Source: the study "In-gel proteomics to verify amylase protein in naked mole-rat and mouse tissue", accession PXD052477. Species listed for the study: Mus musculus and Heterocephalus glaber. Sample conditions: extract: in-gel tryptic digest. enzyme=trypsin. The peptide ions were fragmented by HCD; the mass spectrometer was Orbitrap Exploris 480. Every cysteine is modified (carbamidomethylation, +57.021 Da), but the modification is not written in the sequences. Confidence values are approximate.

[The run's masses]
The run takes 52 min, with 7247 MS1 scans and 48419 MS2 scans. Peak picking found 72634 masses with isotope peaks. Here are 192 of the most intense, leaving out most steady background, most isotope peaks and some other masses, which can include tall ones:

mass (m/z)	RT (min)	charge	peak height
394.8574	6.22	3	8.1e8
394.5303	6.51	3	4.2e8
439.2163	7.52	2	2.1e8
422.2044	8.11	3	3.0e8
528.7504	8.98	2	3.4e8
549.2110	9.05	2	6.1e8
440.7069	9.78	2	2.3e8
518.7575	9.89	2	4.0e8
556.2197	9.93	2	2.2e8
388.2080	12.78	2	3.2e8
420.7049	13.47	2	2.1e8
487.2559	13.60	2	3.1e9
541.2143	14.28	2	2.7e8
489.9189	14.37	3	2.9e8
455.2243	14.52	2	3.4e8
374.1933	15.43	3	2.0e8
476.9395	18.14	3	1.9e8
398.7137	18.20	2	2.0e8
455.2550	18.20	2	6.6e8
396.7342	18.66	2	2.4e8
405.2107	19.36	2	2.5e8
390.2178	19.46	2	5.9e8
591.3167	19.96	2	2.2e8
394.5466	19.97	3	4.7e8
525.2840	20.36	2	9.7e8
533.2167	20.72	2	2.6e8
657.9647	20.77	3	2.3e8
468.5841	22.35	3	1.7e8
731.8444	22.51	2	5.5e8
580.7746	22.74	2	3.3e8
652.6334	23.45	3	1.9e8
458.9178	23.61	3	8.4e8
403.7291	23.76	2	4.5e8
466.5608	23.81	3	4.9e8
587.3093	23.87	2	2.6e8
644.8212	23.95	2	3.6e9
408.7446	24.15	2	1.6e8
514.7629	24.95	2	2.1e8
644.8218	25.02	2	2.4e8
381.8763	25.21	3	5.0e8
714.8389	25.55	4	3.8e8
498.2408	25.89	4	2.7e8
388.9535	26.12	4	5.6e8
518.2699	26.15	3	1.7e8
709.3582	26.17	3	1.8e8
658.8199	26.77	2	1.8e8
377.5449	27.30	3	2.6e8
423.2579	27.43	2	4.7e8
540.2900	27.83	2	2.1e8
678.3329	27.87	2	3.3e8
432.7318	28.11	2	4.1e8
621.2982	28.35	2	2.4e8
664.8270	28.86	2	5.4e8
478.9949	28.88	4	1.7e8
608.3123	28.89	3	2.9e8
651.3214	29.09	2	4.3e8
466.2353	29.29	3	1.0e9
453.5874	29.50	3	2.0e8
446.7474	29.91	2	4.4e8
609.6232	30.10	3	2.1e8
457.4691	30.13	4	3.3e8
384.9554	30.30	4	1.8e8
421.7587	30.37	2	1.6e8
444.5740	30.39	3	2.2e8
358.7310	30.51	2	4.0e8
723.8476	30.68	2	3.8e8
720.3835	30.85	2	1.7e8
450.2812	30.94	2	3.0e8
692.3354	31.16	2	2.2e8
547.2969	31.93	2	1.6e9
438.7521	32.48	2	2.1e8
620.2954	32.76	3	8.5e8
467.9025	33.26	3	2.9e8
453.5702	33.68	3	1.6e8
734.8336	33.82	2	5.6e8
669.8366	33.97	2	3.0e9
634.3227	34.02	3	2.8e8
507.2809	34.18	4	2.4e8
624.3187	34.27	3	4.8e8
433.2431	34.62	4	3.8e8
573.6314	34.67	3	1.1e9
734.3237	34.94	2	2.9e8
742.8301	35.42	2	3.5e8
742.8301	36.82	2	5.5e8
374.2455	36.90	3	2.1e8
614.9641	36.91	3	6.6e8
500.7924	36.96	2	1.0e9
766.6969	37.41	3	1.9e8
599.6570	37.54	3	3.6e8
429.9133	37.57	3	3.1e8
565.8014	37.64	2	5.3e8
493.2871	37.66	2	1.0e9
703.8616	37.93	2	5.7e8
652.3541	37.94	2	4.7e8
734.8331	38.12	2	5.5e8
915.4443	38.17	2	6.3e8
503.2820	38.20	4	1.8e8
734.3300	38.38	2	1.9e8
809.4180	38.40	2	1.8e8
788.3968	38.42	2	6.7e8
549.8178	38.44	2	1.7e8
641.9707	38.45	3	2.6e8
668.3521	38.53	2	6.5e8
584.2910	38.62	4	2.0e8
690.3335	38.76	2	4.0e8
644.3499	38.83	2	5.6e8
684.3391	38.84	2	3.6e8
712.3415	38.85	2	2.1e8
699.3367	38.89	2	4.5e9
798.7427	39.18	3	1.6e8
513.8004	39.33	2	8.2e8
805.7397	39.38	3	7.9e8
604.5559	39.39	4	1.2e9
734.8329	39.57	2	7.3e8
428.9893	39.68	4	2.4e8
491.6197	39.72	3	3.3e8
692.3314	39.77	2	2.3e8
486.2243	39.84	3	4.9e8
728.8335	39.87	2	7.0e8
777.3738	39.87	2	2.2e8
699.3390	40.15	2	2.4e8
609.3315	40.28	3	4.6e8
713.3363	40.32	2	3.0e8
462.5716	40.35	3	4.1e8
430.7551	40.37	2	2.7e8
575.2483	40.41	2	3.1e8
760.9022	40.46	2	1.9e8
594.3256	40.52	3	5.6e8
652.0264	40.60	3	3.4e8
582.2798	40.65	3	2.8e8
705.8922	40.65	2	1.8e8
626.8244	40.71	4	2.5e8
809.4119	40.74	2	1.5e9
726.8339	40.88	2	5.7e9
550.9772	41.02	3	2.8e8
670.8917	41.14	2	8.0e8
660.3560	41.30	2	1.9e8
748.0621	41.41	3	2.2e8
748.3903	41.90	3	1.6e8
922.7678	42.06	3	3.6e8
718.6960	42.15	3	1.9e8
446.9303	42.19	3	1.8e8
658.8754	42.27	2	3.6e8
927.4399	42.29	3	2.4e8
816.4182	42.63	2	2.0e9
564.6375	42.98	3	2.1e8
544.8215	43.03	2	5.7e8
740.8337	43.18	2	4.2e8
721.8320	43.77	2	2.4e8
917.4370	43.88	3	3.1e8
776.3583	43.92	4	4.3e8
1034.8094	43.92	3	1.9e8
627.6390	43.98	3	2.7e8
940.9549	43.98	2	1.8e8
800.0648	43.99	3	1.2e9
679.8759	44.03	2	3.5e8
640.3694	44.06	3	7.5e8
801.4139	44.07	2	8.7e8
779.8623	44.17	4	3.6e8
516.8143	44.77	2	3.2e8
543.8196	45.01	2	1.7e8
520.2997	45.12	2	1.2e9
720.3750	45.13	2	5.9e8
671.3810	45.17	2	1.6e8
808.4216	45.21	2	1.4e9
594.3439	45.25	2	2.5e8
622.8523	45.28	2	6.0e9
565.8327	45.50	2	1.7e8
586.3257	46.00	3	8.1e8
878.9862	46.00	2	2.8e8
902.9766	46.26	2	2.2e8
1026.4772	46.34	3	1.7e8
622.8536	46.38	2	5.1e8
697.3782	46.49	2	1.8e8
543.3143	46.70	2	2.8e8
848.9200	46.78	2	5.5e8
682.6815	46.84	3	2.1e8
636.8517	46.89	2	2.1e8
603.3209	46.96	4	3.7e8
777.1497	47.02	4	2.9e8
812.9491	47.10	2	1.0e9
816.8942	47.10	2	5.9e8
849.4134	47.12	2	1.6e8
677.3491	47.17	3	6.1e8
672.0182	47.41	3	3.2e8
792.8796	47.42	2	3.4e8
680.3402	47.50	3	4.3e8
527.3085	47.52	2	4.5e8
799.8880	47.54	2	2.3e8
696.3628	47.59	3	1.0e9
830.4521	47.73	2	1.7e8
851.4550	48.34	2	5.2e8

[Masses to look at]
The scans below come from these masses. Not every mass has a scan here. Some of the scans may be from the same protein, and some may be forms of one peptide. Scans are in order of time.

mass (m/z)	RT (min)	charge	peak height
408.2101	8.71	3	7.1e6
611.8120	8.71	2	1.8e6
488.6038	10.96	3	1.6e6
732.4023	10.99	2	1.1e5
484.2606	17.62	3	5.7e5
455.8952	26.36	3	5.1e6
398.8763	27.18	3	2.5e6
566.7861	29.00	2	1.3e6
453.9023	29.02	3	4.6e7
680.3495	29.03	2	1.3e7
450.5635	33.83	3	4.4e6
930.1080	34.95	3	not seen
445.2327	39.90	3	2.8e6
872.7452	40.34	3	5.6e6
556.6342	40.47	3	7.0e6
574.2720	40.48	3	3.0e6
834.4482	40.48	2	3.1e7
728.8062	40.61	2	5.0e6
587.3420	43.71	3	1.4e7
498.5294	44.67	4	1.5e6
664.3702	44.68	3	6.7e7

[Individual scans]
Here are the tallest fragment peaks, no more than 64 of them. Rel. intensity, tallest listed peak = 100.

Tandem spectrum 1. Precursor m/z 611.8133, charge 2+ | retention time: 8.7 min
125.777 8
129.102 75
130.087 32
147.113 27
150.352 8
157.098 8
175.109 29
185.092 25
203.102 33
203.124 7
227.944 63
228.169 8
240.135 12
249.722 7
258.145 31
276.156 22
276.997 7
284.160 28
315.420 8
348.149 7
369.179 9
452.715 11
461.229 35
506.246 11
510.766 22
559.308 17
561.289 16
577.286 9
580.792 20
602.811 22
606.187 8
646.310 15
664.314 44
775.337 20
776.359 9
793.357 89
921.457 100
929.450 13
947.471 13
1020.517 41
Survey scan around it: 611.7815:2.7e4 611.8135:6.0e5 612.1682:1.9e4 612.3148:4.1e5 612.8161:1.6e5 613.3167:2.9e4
Explained peaks: y1-H2O+ = 129.102, y1-NH3+ = 130.087, y1+ = 147.113, a2+ = 175.109, b2-H2O+ = 185.092, b2+ = 203.102, internal VK = 228.169, y2-H2O+ = 258.145, y2+ = 276.156, b3-H2O+ = 284.160, y8-NH3++ = 452.715, y8++ = 461.229, y4+ = 506.246, y9++ = 510.766, b5+ = 559.308, y10++ = 561.289, y5+ = 577.286, prec-H2O++ = 602.811, y6-H2O+ = 646.310, y6+ = 664.314, y7-H2O+ = 775.337, y7+ = 793.357, y8+ = 921.457, b9-H2O+ = 929.450, b9+ = 947.471, y9+ = 1020.517
Top candidate: TTVKESATEEK (almost certain, 99%)
From: Dynactin subunit 2 (Dctn2, Q99KJ8, Mus musculus)

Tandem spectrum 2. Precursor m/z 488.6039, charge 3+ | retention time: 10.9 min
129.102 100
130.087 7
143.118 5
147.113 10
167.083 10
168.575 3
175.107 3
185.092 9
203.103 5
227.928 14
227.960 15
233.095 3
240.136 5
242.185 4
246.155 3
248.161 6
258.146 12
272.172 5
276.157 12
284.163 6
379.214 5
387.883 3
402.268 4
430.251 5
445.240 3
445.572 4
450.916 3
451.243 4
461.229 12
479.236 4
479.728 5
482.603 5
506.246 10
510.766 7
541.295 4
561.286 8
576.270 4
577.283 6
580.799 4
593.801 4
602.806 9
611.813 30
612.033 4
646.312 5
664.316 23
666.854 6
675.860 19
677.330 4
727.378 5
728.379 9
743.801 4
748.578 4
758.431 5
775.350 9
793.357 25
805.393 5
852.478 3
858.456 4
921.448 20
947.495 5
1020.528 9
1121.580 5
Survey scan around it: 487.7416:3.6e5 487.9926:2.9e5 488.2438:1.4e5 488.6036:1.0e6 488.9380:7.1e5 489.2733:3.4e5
Compared with scan 1, this peptide measures about 241.18 Da heavier. Shared peaks include scan 1's y5+, y6+, y7+, y8+, y8++, y9+, y9++ and y10++.
Explained peaks: y1-H2O+ = 129.102, y1-NH3+ = 130.087, y1+ = 147.113, y3++ = 203.103, b2+ = 242.185, y2-H2O+ = 258.146, y2+ = 276.157, y8++ = 461.229, prec-H2O+++ = 482.603, y4+ = 506.246, y9++ = 510.766, y10++ = 561.286, y5+ = 577.283, y11-H2O++ = 602.806, y11++ = 611.813, y6-H2O+ = 646.312, y6+ = 664.316, y12-H2O++ = 666.854, y12++ = 675.860, y7-H2O+ = 775.350, y7+ = 793.357, y8+ = 921.448, y9+ = 1020.528, y10+ = 1121.580
Top candidate: IKTTVKESATEEK (almost certain, 99%)
From: Dynactin subunit 2 (Dctn2, Q99KJ8, Mus musculus)

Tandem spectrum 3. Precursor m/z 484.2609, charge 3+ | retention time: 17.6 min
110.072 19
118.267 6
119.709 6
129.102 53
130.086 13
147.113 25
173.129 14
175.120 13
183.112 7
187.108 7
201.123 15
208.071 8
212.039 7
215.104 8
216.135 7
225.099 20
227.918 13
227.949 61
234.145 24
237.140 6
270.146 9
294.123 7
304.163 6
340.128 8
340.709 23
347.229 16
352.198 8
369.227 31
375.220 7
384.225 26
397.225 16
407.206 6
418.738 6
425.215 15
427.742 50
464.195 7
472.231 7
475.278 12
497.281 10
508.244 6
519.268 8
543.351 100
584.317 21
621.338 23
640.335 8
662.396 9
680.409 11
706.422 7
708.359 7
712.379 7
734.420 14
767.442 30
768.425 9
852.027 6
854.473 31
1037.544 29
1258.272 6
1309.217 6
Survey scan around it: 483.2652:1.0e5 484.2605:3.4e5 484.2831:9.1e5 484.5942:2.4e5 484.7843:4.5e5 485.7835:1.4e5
Explained peaks: y1+ = 175.120, a2+ = 187.108, b2+ = 215.104, y3-NH3+ = 352.198, y3+ = 369.227, y7-H2O++ = 397.225, y4+ = 497.281, y5+ = 584.317, b6+ = 640.335, y6+ = 712.379, y9+ = 1037.544
Top candidate: VDAKPEVQSQPPR (almost certain, 99%)
From: Ras GTPase-activating protein-binding protein 2 (G3bp2, P97379, Mus musculus)
Probable co-eluting peptide: LSSHPVLSK (2+, m/z 484.28): y1+ = 147.113, b2+ = 201.123, y2+ = 234.145, y3+ = 347.229, b4+ = 425.215, y5+ = 543.351, b6+ = 621.338, y6+ = 680.409, b7+ = 734.420, y7+ = 767.442, y8+ = 854.473

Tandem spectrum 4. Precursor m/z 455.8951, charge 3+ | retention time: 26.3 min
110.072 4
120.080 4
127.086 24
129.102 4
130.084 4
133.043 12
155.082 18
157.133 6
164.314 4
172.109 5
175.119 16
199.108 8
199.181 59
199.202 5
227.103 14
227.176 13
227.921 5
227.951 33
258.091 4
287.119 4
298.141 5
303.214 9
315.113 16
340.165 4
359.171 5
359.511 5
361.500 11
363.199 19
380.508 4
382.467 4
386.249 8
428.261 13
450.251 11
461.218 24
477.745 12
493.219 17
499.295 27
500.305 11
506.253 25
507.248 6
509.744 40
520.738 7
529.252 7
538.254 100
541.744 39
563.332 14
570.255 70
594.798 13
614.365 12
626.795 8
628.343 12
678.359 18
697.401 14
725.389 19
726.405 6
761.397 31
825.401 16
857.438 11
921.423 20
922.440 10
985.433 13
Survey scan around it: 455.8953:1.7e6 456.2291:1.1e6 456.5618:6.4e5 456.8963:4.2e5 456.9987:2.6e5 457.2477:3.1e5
Explained peaks: immonium C(cam) = 133.043, y1+ = 175.119, a2+ = 199.181, b2+ = 227.176, y2+ = 303.214, internal GPC = 315.113, y8+++ = 361.500, y9+++ = 380.508, y3-CH4SO+ = 386.249, y3+ = 450.251, y7-CH4SO++ = 461.218, y7++ = 493.219, y8-CH4SO++ = 509.744, y9-CH4SO++ = 538.254, y8++ = 541.744, y4+ = 563.332, y9++ = 570.255, y10-CH4SO++ = 594.798, y5-CH4SO+ = 614.365, y10++ = 626.795, y5+ = 678.359, y6-CH4SO+ = 761.397, y6+ = 825.401, y7+ = 985.433
Top candidate: LLGPCM[Oxidation]DIM[Oxidation]KR (almost certain, 99%)
From: cAMP-dependent protein kinase type II-alpha regulatory subunit (Prkar2a, P12367, Mus musculus)

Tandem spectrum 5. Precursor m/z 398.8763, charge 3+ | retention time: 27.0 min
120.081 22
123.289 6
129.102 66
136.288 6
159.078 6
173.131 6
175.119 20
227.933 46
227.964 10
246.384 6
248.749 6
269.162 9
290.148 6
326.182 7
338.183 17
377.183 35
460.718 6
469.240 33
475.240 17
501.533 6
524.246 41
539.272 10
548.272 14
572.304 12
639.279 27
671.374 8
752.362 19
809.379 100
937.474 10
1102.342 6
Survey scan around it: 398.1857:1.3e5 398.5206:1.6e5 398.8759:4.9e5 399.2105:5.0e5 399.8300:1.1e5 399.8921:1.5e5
Explained peaks: immonium F = 120.081, a2+ = 129.102, internal GT = 159.078, y1+ = 175.119, y2+ = 290.148, y3+ = 377.183, y8++ = 469.240, y4+ = 524.246, y10-H2O++ = 539.272, y10++ = 548.272, y5+ = 639.279, b7+ = 671.374, y6+ = 752.362, y7+ = 809.379, y8+ = 937.474
Top candidate: VGTKGLDFSDR (almost certain, 99%)
From: Dynactin subunit 2 (Dctn2, Q99KJ8, Mus musculus)

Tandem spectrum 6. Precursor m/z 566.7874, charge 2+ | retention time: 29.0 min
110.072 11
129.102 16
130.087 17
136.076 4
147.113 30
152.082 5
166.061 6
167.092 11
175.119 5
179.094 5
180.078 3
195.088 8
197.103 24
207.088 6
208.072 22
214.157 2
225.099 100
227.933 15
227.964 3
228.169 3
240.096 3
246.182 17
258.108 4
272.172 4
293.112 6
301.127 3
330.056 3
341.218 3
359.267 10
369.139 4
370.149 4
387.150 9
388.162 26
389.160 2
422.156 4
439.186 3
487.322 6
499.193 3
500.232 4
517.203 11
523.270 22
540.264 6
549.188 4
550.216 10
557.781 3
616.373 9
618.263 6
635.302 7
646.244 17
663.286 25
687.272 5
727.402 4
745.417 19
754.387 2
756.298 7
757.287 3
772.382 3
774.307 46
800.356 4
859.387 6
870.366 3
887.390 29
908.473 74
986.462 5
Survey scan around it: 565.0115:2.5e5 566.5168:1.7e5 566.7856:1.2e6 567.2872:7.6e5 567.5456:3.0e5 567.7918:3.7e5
Explained peaks: immonium H = 110.072, y1-H2O+ = 129.102, y1-NH3+ = 130.087, immonium Y = 136.076, y1+ = 147.113, a2+ = 197.103, b2-H2O+ = 207.088, b2+ = 225.099, y2-H2O+ = 228.169, internal EQ-H2O = 240.096, y2+ = 246.182, internal EQ = 258.108, internal YE = 293.112, internal QLV = 341.218, y3+ = 359.267, internal EEQ-H2O = 369.139, b3-H2O+ = 370.149, internal EEQ = 387.150, b3+ = 388.162, internal YEE = 422.156, y4+ = 487.322, b4-H2O+ = 499.193, internal EEQL = 500.232, b4+ = 517.203, y8++ = 523.270, internal YEEQ = 550.216, prec-H2O++ = 557.781, y5+ = 616.373, b5+ = 646.244, y6-H2O+ = 727.402, y6+ = 745.417, b6-H2O+ = 756.298, b6-NH3+ = 757.287, b6+ = 774.307, b7-NH3+ = 870.366, b7+ = 887.390, y7+ = 908.473, b8+ = 986.462
Top candidate: SHYEEQLVK (almost certain, 99%)
From: cAMP-dependent protein kinase type II-alpha regulatory subunit (Prkar2a, P12367, Mus musculus)

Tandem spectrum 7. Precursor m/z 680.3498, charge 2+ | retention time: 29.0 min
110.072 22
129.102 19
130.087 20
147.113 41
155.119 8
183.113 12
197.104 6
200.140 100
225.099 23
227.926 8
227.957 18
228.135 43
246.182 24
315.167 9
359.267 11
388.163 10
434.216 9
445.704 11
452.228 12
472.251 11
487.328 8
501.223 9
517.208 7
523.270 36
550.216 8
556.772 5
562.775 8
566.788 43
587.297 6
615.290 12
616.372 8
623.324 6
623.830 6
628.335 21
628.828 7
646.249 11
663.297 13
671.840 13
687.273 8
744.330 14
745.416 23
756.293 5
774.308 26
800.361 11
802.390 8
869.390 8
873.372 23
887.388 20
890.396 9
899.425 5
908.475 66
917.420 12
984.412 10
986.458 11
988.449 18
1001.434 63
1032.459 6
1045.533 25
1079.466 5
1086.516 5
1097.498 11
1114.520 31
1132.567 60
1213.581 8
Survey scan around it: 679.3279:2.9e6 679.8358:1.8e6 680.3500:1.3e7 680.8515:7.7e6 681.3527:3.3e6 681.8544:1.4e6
Compared with scan 6, the neutral mass is about 227.12 Da heavier. The two peak together, so the shorter may have broken off the longer in the ion source. Recurring here: that scan's y1+, y2+, y3+, y4+, y5+, y6+, y7+ and y8++. Moved by the same mass: scan 6's b2+ to 452.228 (b4+ here), b3+ to 615.290 (b5+ here), b4+ to 744.330 (b6+ here), b5+ to 873.372 (b7+ here), b6+ to 1001.434 (b8+ here).
Explained peaks: immonium H = 110.072, y1-H2O+ = 129.102, y1-NH3+ = 130.087, y1+ = 147.113, internal SH-CO = 197.104, a2+ = 200.140, internal SH = 225.099, b2+ = 228.135, y2+ = 246.182, b3+ = 315.167, y3+ = 359.267, internal SHY = 388.163, b4-H2O+ = 434.216, b4+ = 452.228, y4+ = 487.328, b8++ = 501.223, internal SHYE = 517.208, y8++ = 523.270, internal YEEQ = 550.216, y9++ = 566.788, a5+ = 587.297, b5+ = 615.290, y5+ = 616.372, y10++ = 623.324, y10++ M+1 = 623.830, prec-NH3++ = 671.840, b6+ = 744.330, y6+ = 745.416, b7+ = 873.372, y7+ = 908.475, b8-NH3+ = 984.412, b8+ = 1001.434, y8+ = 1045.533, b9-NH3+ = 1097.498, b9+ = 1114.520, y9+ = 1132.567, b10+ = 1213.581
Top candidate: NISHYEEQLVK (almost certain, 99%)
From: cAMP-dependent protein kinase type II-alpha regulatory subunit (Prkar2a, P12367, Mus musculus)

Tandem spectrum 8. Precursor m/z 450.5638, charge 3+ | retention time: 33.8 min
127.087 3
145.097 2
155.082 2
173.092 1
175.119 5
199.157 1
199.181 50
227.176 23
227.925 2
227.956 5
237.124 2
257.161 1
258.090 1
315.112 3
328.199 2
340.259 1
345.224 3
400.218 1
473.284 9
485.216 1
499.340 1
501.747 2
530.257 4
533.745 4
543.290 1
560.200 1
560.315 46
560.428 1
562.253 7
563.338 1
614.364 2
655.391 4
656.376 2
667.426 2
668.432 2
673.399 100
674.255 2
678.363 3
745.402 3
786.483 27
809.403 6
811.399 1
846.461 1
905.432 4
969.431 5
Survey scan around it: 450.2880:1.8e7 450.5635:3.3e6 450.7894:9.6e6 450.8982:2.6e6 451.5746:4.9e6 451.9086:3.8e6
Against scan 4, this peptide measures about 15.99 Da lighter. Recurring here: that scan's b2+, y1+, y4+ and y5+. Moved by the same mass, divided by the ion's charge: scan 4's y6+ to 809.403, y7+ to 969.431, y7++ to 485.216, y8++ to 533.745, y9++ to 562.253.
Explained peaks: y1+ = 175.119, a2+ = 199.181, b2+ = 227.176, internal GPC = 315.112, y7++ = 485.216, y4-CH4SO+ = 499.340, y8-CH4SO++ = 501.747, y9-CH4SO++ = 530.257, y8++ = 533.745, y9++ = 562.253, y4+ = 563.338, y5-CH4SO+ = 614.364, y5+ = 678.363, y6-CH4SO+ = 745.402, y6+ = 809.403, y7-CH4SO+ = 905.432, y7+ = 969.431
Top candidate: LLGPCMDIM[Oxidation]KR (almost certain, 99%)
From: cAMP-dependent protein kinase type II-alpha regulatory subunit (Prkar2a, P12367, Mus musculus)

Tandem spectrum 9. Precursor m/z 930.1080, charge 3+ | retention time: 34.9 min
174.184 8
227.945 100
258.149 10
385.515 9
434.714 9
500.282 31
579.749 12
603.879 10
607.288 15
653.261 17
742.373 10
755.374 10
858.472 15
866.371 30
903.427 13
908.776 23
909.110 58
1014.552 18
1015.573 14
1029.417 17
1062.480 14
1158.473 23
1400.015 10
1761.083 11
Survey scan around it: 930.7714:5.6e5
Explained peaks: y2-NH3+ = 258.149, y4+ = 500.282, b10++ = 579.749, b5+ = 607.288, b11++ = 653.261, y7+ = 858.472, b8+ = 866.371, prec-CH4SO+++ = 908.776, prec-CH4SO+++ M+1 = 909.110, y9+ = 1014.552, b9+ = 1029.417, b10+ = 1158.473
Top candidate: RTGYESGDYEM[Oxidation]LGEGLGVKETPQQK (highly likely, 90%)
From: Dynactin subunit 2 (Dctn2, Q99KJ8, Mus musculus)

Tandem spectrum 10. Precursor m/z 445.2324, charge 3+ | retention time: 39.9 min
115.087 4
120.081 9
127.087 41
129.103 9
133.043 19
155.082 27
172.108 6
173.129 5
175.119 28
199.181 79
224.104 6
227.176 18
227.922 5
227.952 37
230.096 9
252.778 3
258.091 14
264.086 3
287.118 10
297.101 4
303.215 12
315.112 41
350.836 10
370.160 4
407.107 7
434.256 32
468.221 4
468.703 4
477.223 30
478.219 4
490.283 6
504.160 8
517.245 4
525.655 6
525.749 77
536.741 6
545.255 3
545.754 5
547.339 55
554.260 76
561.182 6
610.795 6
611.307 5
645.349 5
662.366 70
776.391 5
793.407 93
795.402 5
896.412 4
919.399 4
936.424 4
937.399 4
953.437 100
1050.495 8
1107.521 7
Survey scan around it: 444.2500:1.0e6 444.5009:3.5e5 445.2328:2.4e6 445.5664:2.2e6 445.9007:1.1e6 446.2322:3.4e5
Compared with scan 8, this peptide measures about 15.99 Da lighter. Recurring here: scan 8's b2+ and y1+. Shifted by that mass, divided by the ion's charge: that scan's y4+ to 547.339, y5+ to 662.366, y6+ to 793.407, y7+ to 953.437, y7++ to 477.223.
Explained peaks: internal GP-CO = 127.087, immonium C(cam) = 133.043, internal GP = 155.082, y1+ = 175.119, a2+ = 199.181, b2+ = 227.176, internal PC-CO = 230.096, internal PC = 258.091, y2+ = 303.215, internal GPC = 315.112, y8+++ = 350.836, internal CMD = 407.107, y3+ = 434.256, y7-H2O++ = 468.221, y7++ = 477.223, internal PCMD = 504.160, y8++ = 525.749, y9-H2O++ = 545.255, y4+ = 547.339, y9++ = 554.260, y5+ = 662.366, y6+ = 793.407, y7+ = 953.437, y8+ = 1050.495, y9+ = 1107.521
Top candidate: LLGPCMDIMKR (almost certain, 99%)
From: cAMP-dependent protein kinase type II-alpha regulatory subunit (Prkar2a, P12367, Mus musculus)

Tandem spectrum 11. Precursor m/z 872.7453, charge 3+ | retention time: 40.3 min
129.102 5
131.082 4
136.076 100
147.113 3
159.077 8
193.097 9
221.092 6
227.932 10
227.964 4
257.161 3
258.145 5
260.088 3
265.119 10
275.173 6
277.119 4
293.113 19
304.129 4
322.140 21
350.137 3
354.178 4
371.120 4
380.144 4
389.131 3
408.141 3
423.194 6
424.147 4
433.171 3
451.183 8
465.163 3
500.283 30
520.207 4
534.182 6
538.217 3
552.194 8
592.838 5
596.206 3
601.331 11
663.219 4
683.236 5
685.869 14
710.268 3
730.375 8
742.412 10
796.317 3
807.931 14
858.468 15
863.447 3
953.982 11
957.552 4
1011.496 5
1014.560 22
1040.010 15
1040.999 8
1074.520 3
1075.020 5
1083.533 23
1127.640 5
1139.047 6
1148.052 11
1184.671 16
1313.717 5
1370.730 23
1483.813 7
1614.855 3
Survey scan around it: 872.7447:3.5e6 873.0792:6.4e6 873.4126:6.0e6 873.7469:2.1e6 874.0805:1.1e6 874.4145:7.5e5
Relative to scan 9, this peptide measures about 172.09 Da lighter. The peaks in common include scan 9's y4+, y7+ and y9+.
Explained peaks: y1-H2O+ = 129.102, a2+ = 131.082, immonium Y = 136.076, y1+ = 147.113, b2+ = 159.077, internal GY-CO = 193.097, internal GY = 221.092, y2-H2O+ = 257.161, y2-NH3+ = 258.145, internal SGD = 260.088, internal YE-CO = 265.119, y2+ = 275.173, internal YE = 293.113, b3-H2O+ = 304.129, b3+ = 322.140, internal GYE = 350.137, internal PQQ = 354.178, internal YES = 380.144, internal ESGD = 389.131, internal DYE = 408.141, b4-H2O+ = 433.171, b4+ = 451.183, internal GDYE = 465.163, y4+ = 500.283, b5-H2O+ = 520.207, b5+ = 538.217, y11++ = 592.838, y5+ = 601.331, y13++ = 685.869, b7+ = 710.268, y6+ = 730.375, y14++ = 742.412, y15++ = 807.931, y7+ = 858.468, y16-H2O++ = 863.447, y17++ = 953.982, y18++ = 1011.496, y9+ = 1014.560, y19++ = 1040.010, y20-H2O++ = 1074.520, y20-NH3++ = 1075.020, y20++ = 1083.533, y10+ = 1127.640, y21-H2O++ = 1139.047, y21++ = 1148.052, y11+ = 1184.671, y12+ = 1313.717, y13+ = 1370.730, y14+ = 1483.813, y15+ = 1614.855
Top candidate: TGYESGDYEMLGEGLGVKETPQQK (almost certain, 99%)
From: Dynactin subunit 2 (Dctn2, Q99KJ8, Mus musculus)

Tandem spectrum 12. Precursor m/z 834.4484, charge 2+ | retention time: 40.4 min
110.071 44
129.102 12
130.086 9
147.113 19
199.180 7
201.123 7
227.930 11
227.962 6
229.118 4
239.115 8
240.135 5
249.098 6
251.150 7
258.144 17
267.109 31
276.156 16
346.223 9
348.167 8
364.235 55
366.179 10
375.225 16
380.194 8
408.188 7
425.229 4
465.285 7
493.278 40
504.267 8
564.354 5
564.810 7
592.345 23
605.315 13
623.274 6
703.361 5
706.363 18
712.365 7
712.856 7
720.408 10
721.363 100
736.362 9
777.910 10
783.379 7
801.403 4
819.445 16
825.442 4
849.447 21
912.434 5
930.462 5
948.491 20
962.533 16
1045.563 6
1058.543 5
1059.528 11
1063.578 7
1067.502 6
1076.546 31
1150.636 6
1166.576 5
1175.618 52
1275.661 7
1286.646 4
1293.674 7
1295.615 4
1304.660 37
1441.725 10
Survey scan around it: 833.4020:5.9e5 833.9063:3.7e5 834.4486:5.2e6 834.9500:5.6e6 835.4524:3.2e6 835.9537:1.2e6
Explained peaks: immonium H = 110.071, y1-H2O+ = 129.102, y1-NH3+ = 130.086, y1+ = 147.113, a2+ = 199.180, internal EV-CO = 201.123, internal EV = 229.118, internal HE-CO = 239.115, internal HE-H2O = 249.098, internal LH = 251.150, y2-H2O+ = 258.144, internal HE = 267.109, y2+ = 276.156, b3-H2O+ = 346.223, internal HEV-H2O = 348.167, b3+ = 364.235, internal HEV = 366.179, y3+ = 375.225, internal LHE = 380.194, b7++ = 425.229, a4+ = 465.285, b4+ = 493.278, y4+ = 504.267, a5+ = 564.354, b5+ = 592.345, y5+ = 605.315, y6+ = 706.363, y12-H2O++ = 712.365, y12-NH3++ = 712.856, b6+ = 720.408, y12++ = 721.363, y13++ = 777.910, y7+ = 819.445, prec-H2O++ = 825.442, b7+ = 849.447, y8+ = 948.491, b8+ = 962.533, b9-H2O+ = 1045.563, y9-H2O+ = 1058.543, y9-NH3+ = 1059.528, b9+ = 1063.578, y9+ = 1076.546, y10+ = 1175.618, b11-H2O+ = 1275.661, y11-H2O+ = 1286.646, b11+ = 1293.674, y11+ = 1304.660, y12+ = 1441.725
Top candidate: LLHEVQELTTEVEK (almost certain, 99%)
From: Dynactin subunit 2 (Dctn2, Q99KJ8, Mus musculus)

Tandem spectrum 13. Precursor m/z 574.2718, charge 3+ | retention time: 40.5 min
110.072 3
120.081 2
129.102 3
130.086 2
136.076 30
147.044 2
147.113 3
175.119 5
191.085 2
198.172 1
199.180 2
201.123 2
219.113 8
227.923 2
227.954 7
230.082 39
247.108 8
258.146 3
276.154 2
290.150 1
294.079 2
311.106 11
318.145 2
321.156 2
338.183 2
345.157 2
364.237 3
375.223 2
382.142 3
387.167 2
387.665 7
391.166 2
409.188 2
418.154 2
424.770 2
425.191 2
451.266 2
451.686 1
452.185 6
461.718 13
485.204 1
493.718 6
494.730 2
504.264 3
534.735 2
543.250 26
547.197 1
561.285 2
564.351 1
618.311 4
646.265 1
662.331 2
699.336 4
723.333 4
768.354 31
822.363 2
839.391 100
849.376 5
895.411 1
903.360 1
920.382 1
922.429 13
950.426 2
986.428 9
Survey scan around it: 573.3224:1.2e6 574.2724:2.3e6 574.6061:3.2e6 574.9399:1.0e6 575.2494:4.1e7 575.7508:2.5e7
Explained peaks: immonium H = 110.072, y1-H2O+ = 129.102, y1-NH3+ = 130.086, y1+ = 147.113, a2+ = 199.180, y2-H2O+ = 258.146, y2+ = 276.154, b3+ = 364.237, y3+ = 375.223, b6++ = 387.167, b7++ = 451.686, y4+ = 504.264, b12++ = 723.333
Top candidate: LLHEVQELTTEVEK, carrying an iron(III) ion in place of three protons (+52.911 Da) at an undetermined site (about even, 40%) or none of these (about even, 60%)
From: Dynactin subunit 2 (Dctn2, Q99KJ8, Mus musculus), if the peptide is right

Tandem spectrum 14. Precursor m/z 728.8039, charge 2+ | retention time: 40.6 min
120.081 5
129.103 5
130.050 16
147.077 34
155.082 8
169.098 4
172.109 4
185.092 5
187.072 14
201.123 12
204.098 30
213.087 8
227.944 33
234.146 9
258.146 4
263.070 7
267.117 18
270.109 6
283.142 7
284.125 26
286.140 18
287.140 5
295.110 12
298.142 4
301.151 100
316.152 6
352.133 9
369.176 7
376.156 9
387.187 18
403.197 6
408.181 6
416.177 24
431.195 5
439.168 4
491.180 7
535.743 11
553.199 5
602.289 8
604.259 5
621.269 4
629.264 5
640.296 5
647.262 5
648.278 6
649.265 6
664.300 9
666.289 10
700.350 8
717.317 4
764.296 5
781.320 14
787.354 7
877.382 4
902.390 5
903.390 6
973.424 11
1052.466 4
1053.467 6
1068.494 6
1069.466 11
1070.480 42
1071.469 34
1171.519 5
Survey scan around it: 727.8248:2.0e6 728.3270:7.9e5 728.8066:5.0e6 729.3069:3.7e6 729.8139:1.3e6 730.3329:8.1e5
Explained peaks: immonium F = 120.081, y1-NH3+ = 130.050, y1+ = 147.077, internal PG = 155.082, internal DP-CO = 185.092, y2-NH3+ = 187.072, y2+ = 204.098, internal DP = 213.087, internal M[Oxidation]D = 263.070, a2+ = 267.117, internal DPG = 270.109, y3-H2O+ = 283.142, y3-NH3+ = 284.125, b2+ = 295.110, y3+ = 301.151, b3+ = 352.133, internal DLM[Oxidation] = 376.156, y4+ = 416.177, b4+ = 439.168, internal DLM[Oxidation]D = 491.180, b6-H2O+ = 648.278, b6-NH3+ = 649.265, b6+ = 666.289, b7-CH4SO+ = 717.317, b7-NH3+ = 764.296, b7+ = 781.320, b8-NH3+ = 877.382
Top candidate: M[Oxidation]FGSNLDLM[Oxidation]DPGQ (highly likely, 90%)
From: cAMP-dependent protein kinase type II-alpha regulatory subunit (Prkar2a, P12367, Mus musculus)

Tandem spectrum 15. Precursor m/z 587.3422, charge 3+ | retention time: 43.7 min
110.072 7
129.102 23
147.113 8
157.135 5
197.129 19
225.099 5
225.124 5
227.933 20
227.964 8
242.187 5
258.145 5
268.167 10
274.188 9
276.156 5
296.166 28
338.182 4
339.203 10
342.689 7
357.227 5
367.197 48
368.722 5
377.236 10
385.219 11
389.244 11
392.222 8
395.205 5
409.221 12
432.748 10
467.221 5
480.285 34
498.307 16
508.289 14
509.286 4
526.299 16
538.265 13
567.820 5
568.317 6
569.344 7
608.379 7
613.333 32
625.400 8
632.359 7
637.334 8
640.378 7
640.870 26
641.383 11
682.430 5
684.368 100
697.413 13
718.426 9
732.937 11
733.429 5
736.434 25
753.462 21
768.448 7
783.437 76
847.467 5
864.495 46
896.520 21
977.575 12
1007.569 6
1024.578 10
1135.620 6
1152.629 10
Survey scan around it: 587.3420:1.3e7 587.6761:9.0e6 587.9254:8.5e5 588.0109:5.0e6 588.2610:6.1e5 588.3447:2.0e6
Explained peaks: immonium H = 110.072, y1-H2O+ = 129.102, y1+ = 147.113, a2+ = 197.129, internal SH = 225.099, b2+ = 225.124, internal LK = 242.187, y2-H2O+ = 258.145, a3+ = 268.167, y2+ = 276.156, b3+ = 296.166, internal SHL = 338.182, a4+ = 339.203, y6++ = 342.689, b4+ = 367.197, b7++ = 368.722, internal KQQ = 385.219, y3+ = 389.244, y7++ = 392.222, internal VASH = 395.205, internal ASHL = 409.221, b8++ = 432.748, b5+ = 480.285, internal LKQQ = 498.307, y4-H2O+ = 508.289, y4+ = 526.299, y10-H2O++ = 567.820, y10-NH3++ = 568.317, b6+ = 608.379, y5+ = 613.333, y11-NH3++ = 632.359, y11++ = 640.870, y6+ = 684.368, y12++ = 697.413, b7-H2O+ = 718.426, y13++ = 732.937, b7+ = 736.434, y14++ = 768.448, y7+ = 783.437, b8-NH3+ = 847.467, b8+ = 864.495, y8+ = 896.520, b9+ = 977.575, y9+ = 1024.578, y10-NH3+ = 1135.620, y10+ = 1152.629
Top candidate: [Gln->pyro-Glu]-QLAALKQQLVASHLEK (almost certain, 99%)
From: Dynactin subunit 2 (Dctn2, Q99KJ8, Mus musculus)

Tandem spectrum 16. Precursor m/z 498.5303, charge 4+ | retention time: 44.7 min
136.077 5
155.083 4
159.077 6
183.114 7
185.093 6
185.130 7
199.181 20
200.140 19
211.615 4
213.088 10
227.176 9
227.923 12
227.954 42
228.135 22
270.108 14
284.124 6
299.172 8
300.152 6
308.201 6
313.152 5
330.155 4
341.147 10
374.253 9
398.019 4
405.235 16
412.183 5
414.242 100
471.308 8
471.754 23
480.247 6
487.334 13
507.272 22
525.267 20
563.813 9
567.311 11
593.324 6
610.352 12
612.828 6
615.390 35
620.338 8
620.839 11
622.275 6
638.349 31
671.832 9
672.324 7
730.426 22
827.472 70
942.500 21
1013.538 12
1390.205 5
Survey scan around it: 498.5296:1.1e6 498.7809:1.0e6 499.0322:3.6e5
Explained peaks: internal PD-CO = 185.093, internal AI = 185.130, a2+ = 199.181, internal AK = 200.140, internal PD = 213.088, b2+ = 227.176, internal IN = 228.135, internal GPD = 270.108, internal PDA = 284.124, internal AIN = 299.172, y6++ = 308.201, internal GPDA = 341.147, y3+ = 374.253, y8-H2O++ = 405.235, y8++ = 414.242, y9++ = 471.754, y4+ = 487.334, y10++ = 507.272, internal PDGALA = 525.267, y11++ = 563.813, b6+ = 567.311, a7+ = 610.352, y6+ = 615.390, b7-H2O+ = 620.338, y12++ = 620.839, b7+ = 638.349, y7+ = 730.426, y8+ = 827.472, y9+ = 942.500, y10+ = 1013.538
Top candidate: LLGPDAAINLADPDGALAKR (almost certain, 99%)
From: Dynactin subunit 2 (Dctn2, Q99KJ8, Mus musculus)

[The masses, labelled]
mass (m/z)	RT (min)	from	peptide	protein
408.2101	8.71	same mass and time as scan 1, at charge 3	TTVKESATEEK	Dctn2
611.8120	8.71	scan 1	TTVKESATEEK	Dctn2
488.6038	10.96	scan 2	IKTTVKESATEEK	Dctn2
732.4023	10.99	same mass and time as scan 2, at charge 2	IKTTVKESATEEK	Dctn2
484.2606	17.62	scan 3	VDAKPEVQSQPPR	G3bp2
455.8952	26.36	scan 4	LLGPCM[Oxidation]DIM[Oxidation]KR	Prkar2a
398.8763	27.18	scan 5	VGTKGLDFSDR	Dctn2
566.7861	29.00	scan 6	SHYEEQLVK	Prkar2a
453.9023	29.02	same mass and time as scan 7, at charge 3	NISHYEEQLVK	Prkar2a
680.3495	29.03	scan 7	NISHYEEQLVK	Prkar2a
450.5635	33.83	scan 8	LLGPCMDIM[Oxidation]KR	Prkar2a
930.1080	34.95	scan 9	RTGYESGDYEM[Oxidation]LGEGLGVKETPQQK	Dctn2
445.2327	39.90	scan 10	LLGPCMDIMKR	Prkar2a
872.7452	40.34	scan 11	TGYESGDYEMLGEGLGVKETPQQK	Dctn2
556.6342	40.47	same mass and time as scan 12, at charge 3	LLHEVQELTTEVEK	Dctn2
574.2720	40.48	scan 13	LLHEVQELTTEVEK with an iron(III) ion in place of three protons (+52.911 Da); the site is not settled (only a guess)	Dctn2, if the peptide is right
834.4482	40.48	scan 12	LLHEVQELTTEVEK	Dctn2
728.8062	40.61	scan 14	M[Oxidation]FGSNLDLM[Oxidation]DPGQ	Prkar2a
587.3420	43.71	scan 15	[Gln->pyro-Glu]-QLAALKQQLVASHLEK	Dctn2
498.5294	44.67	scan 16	LLGPDAAINLADPDGALAKR	Dctn2
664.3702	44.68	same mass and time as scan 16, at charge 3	LLGPDAAINLADPDGALAKR	Dctn2

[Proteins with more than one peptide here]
- Scans 1, 2, 5, 9, 11, 12, 15 and 16: 8 peptides of Dynactin subunit 2 (Dctn2, Q99KJ8, Mus musculus). These scans cover residues 62-72, 78-102, 106-132 and 141-176 of its 402 residues. Scan 13 may belong here too.
- Scans 4, 6, 7, 8, 10 and 14: 4 peptides of cAMP-dependent protein kinase type II-alpha regulatory subunit (Prkar2a, P12367, Mus musculus). These scans cover residues 367-401 of its 401 residues.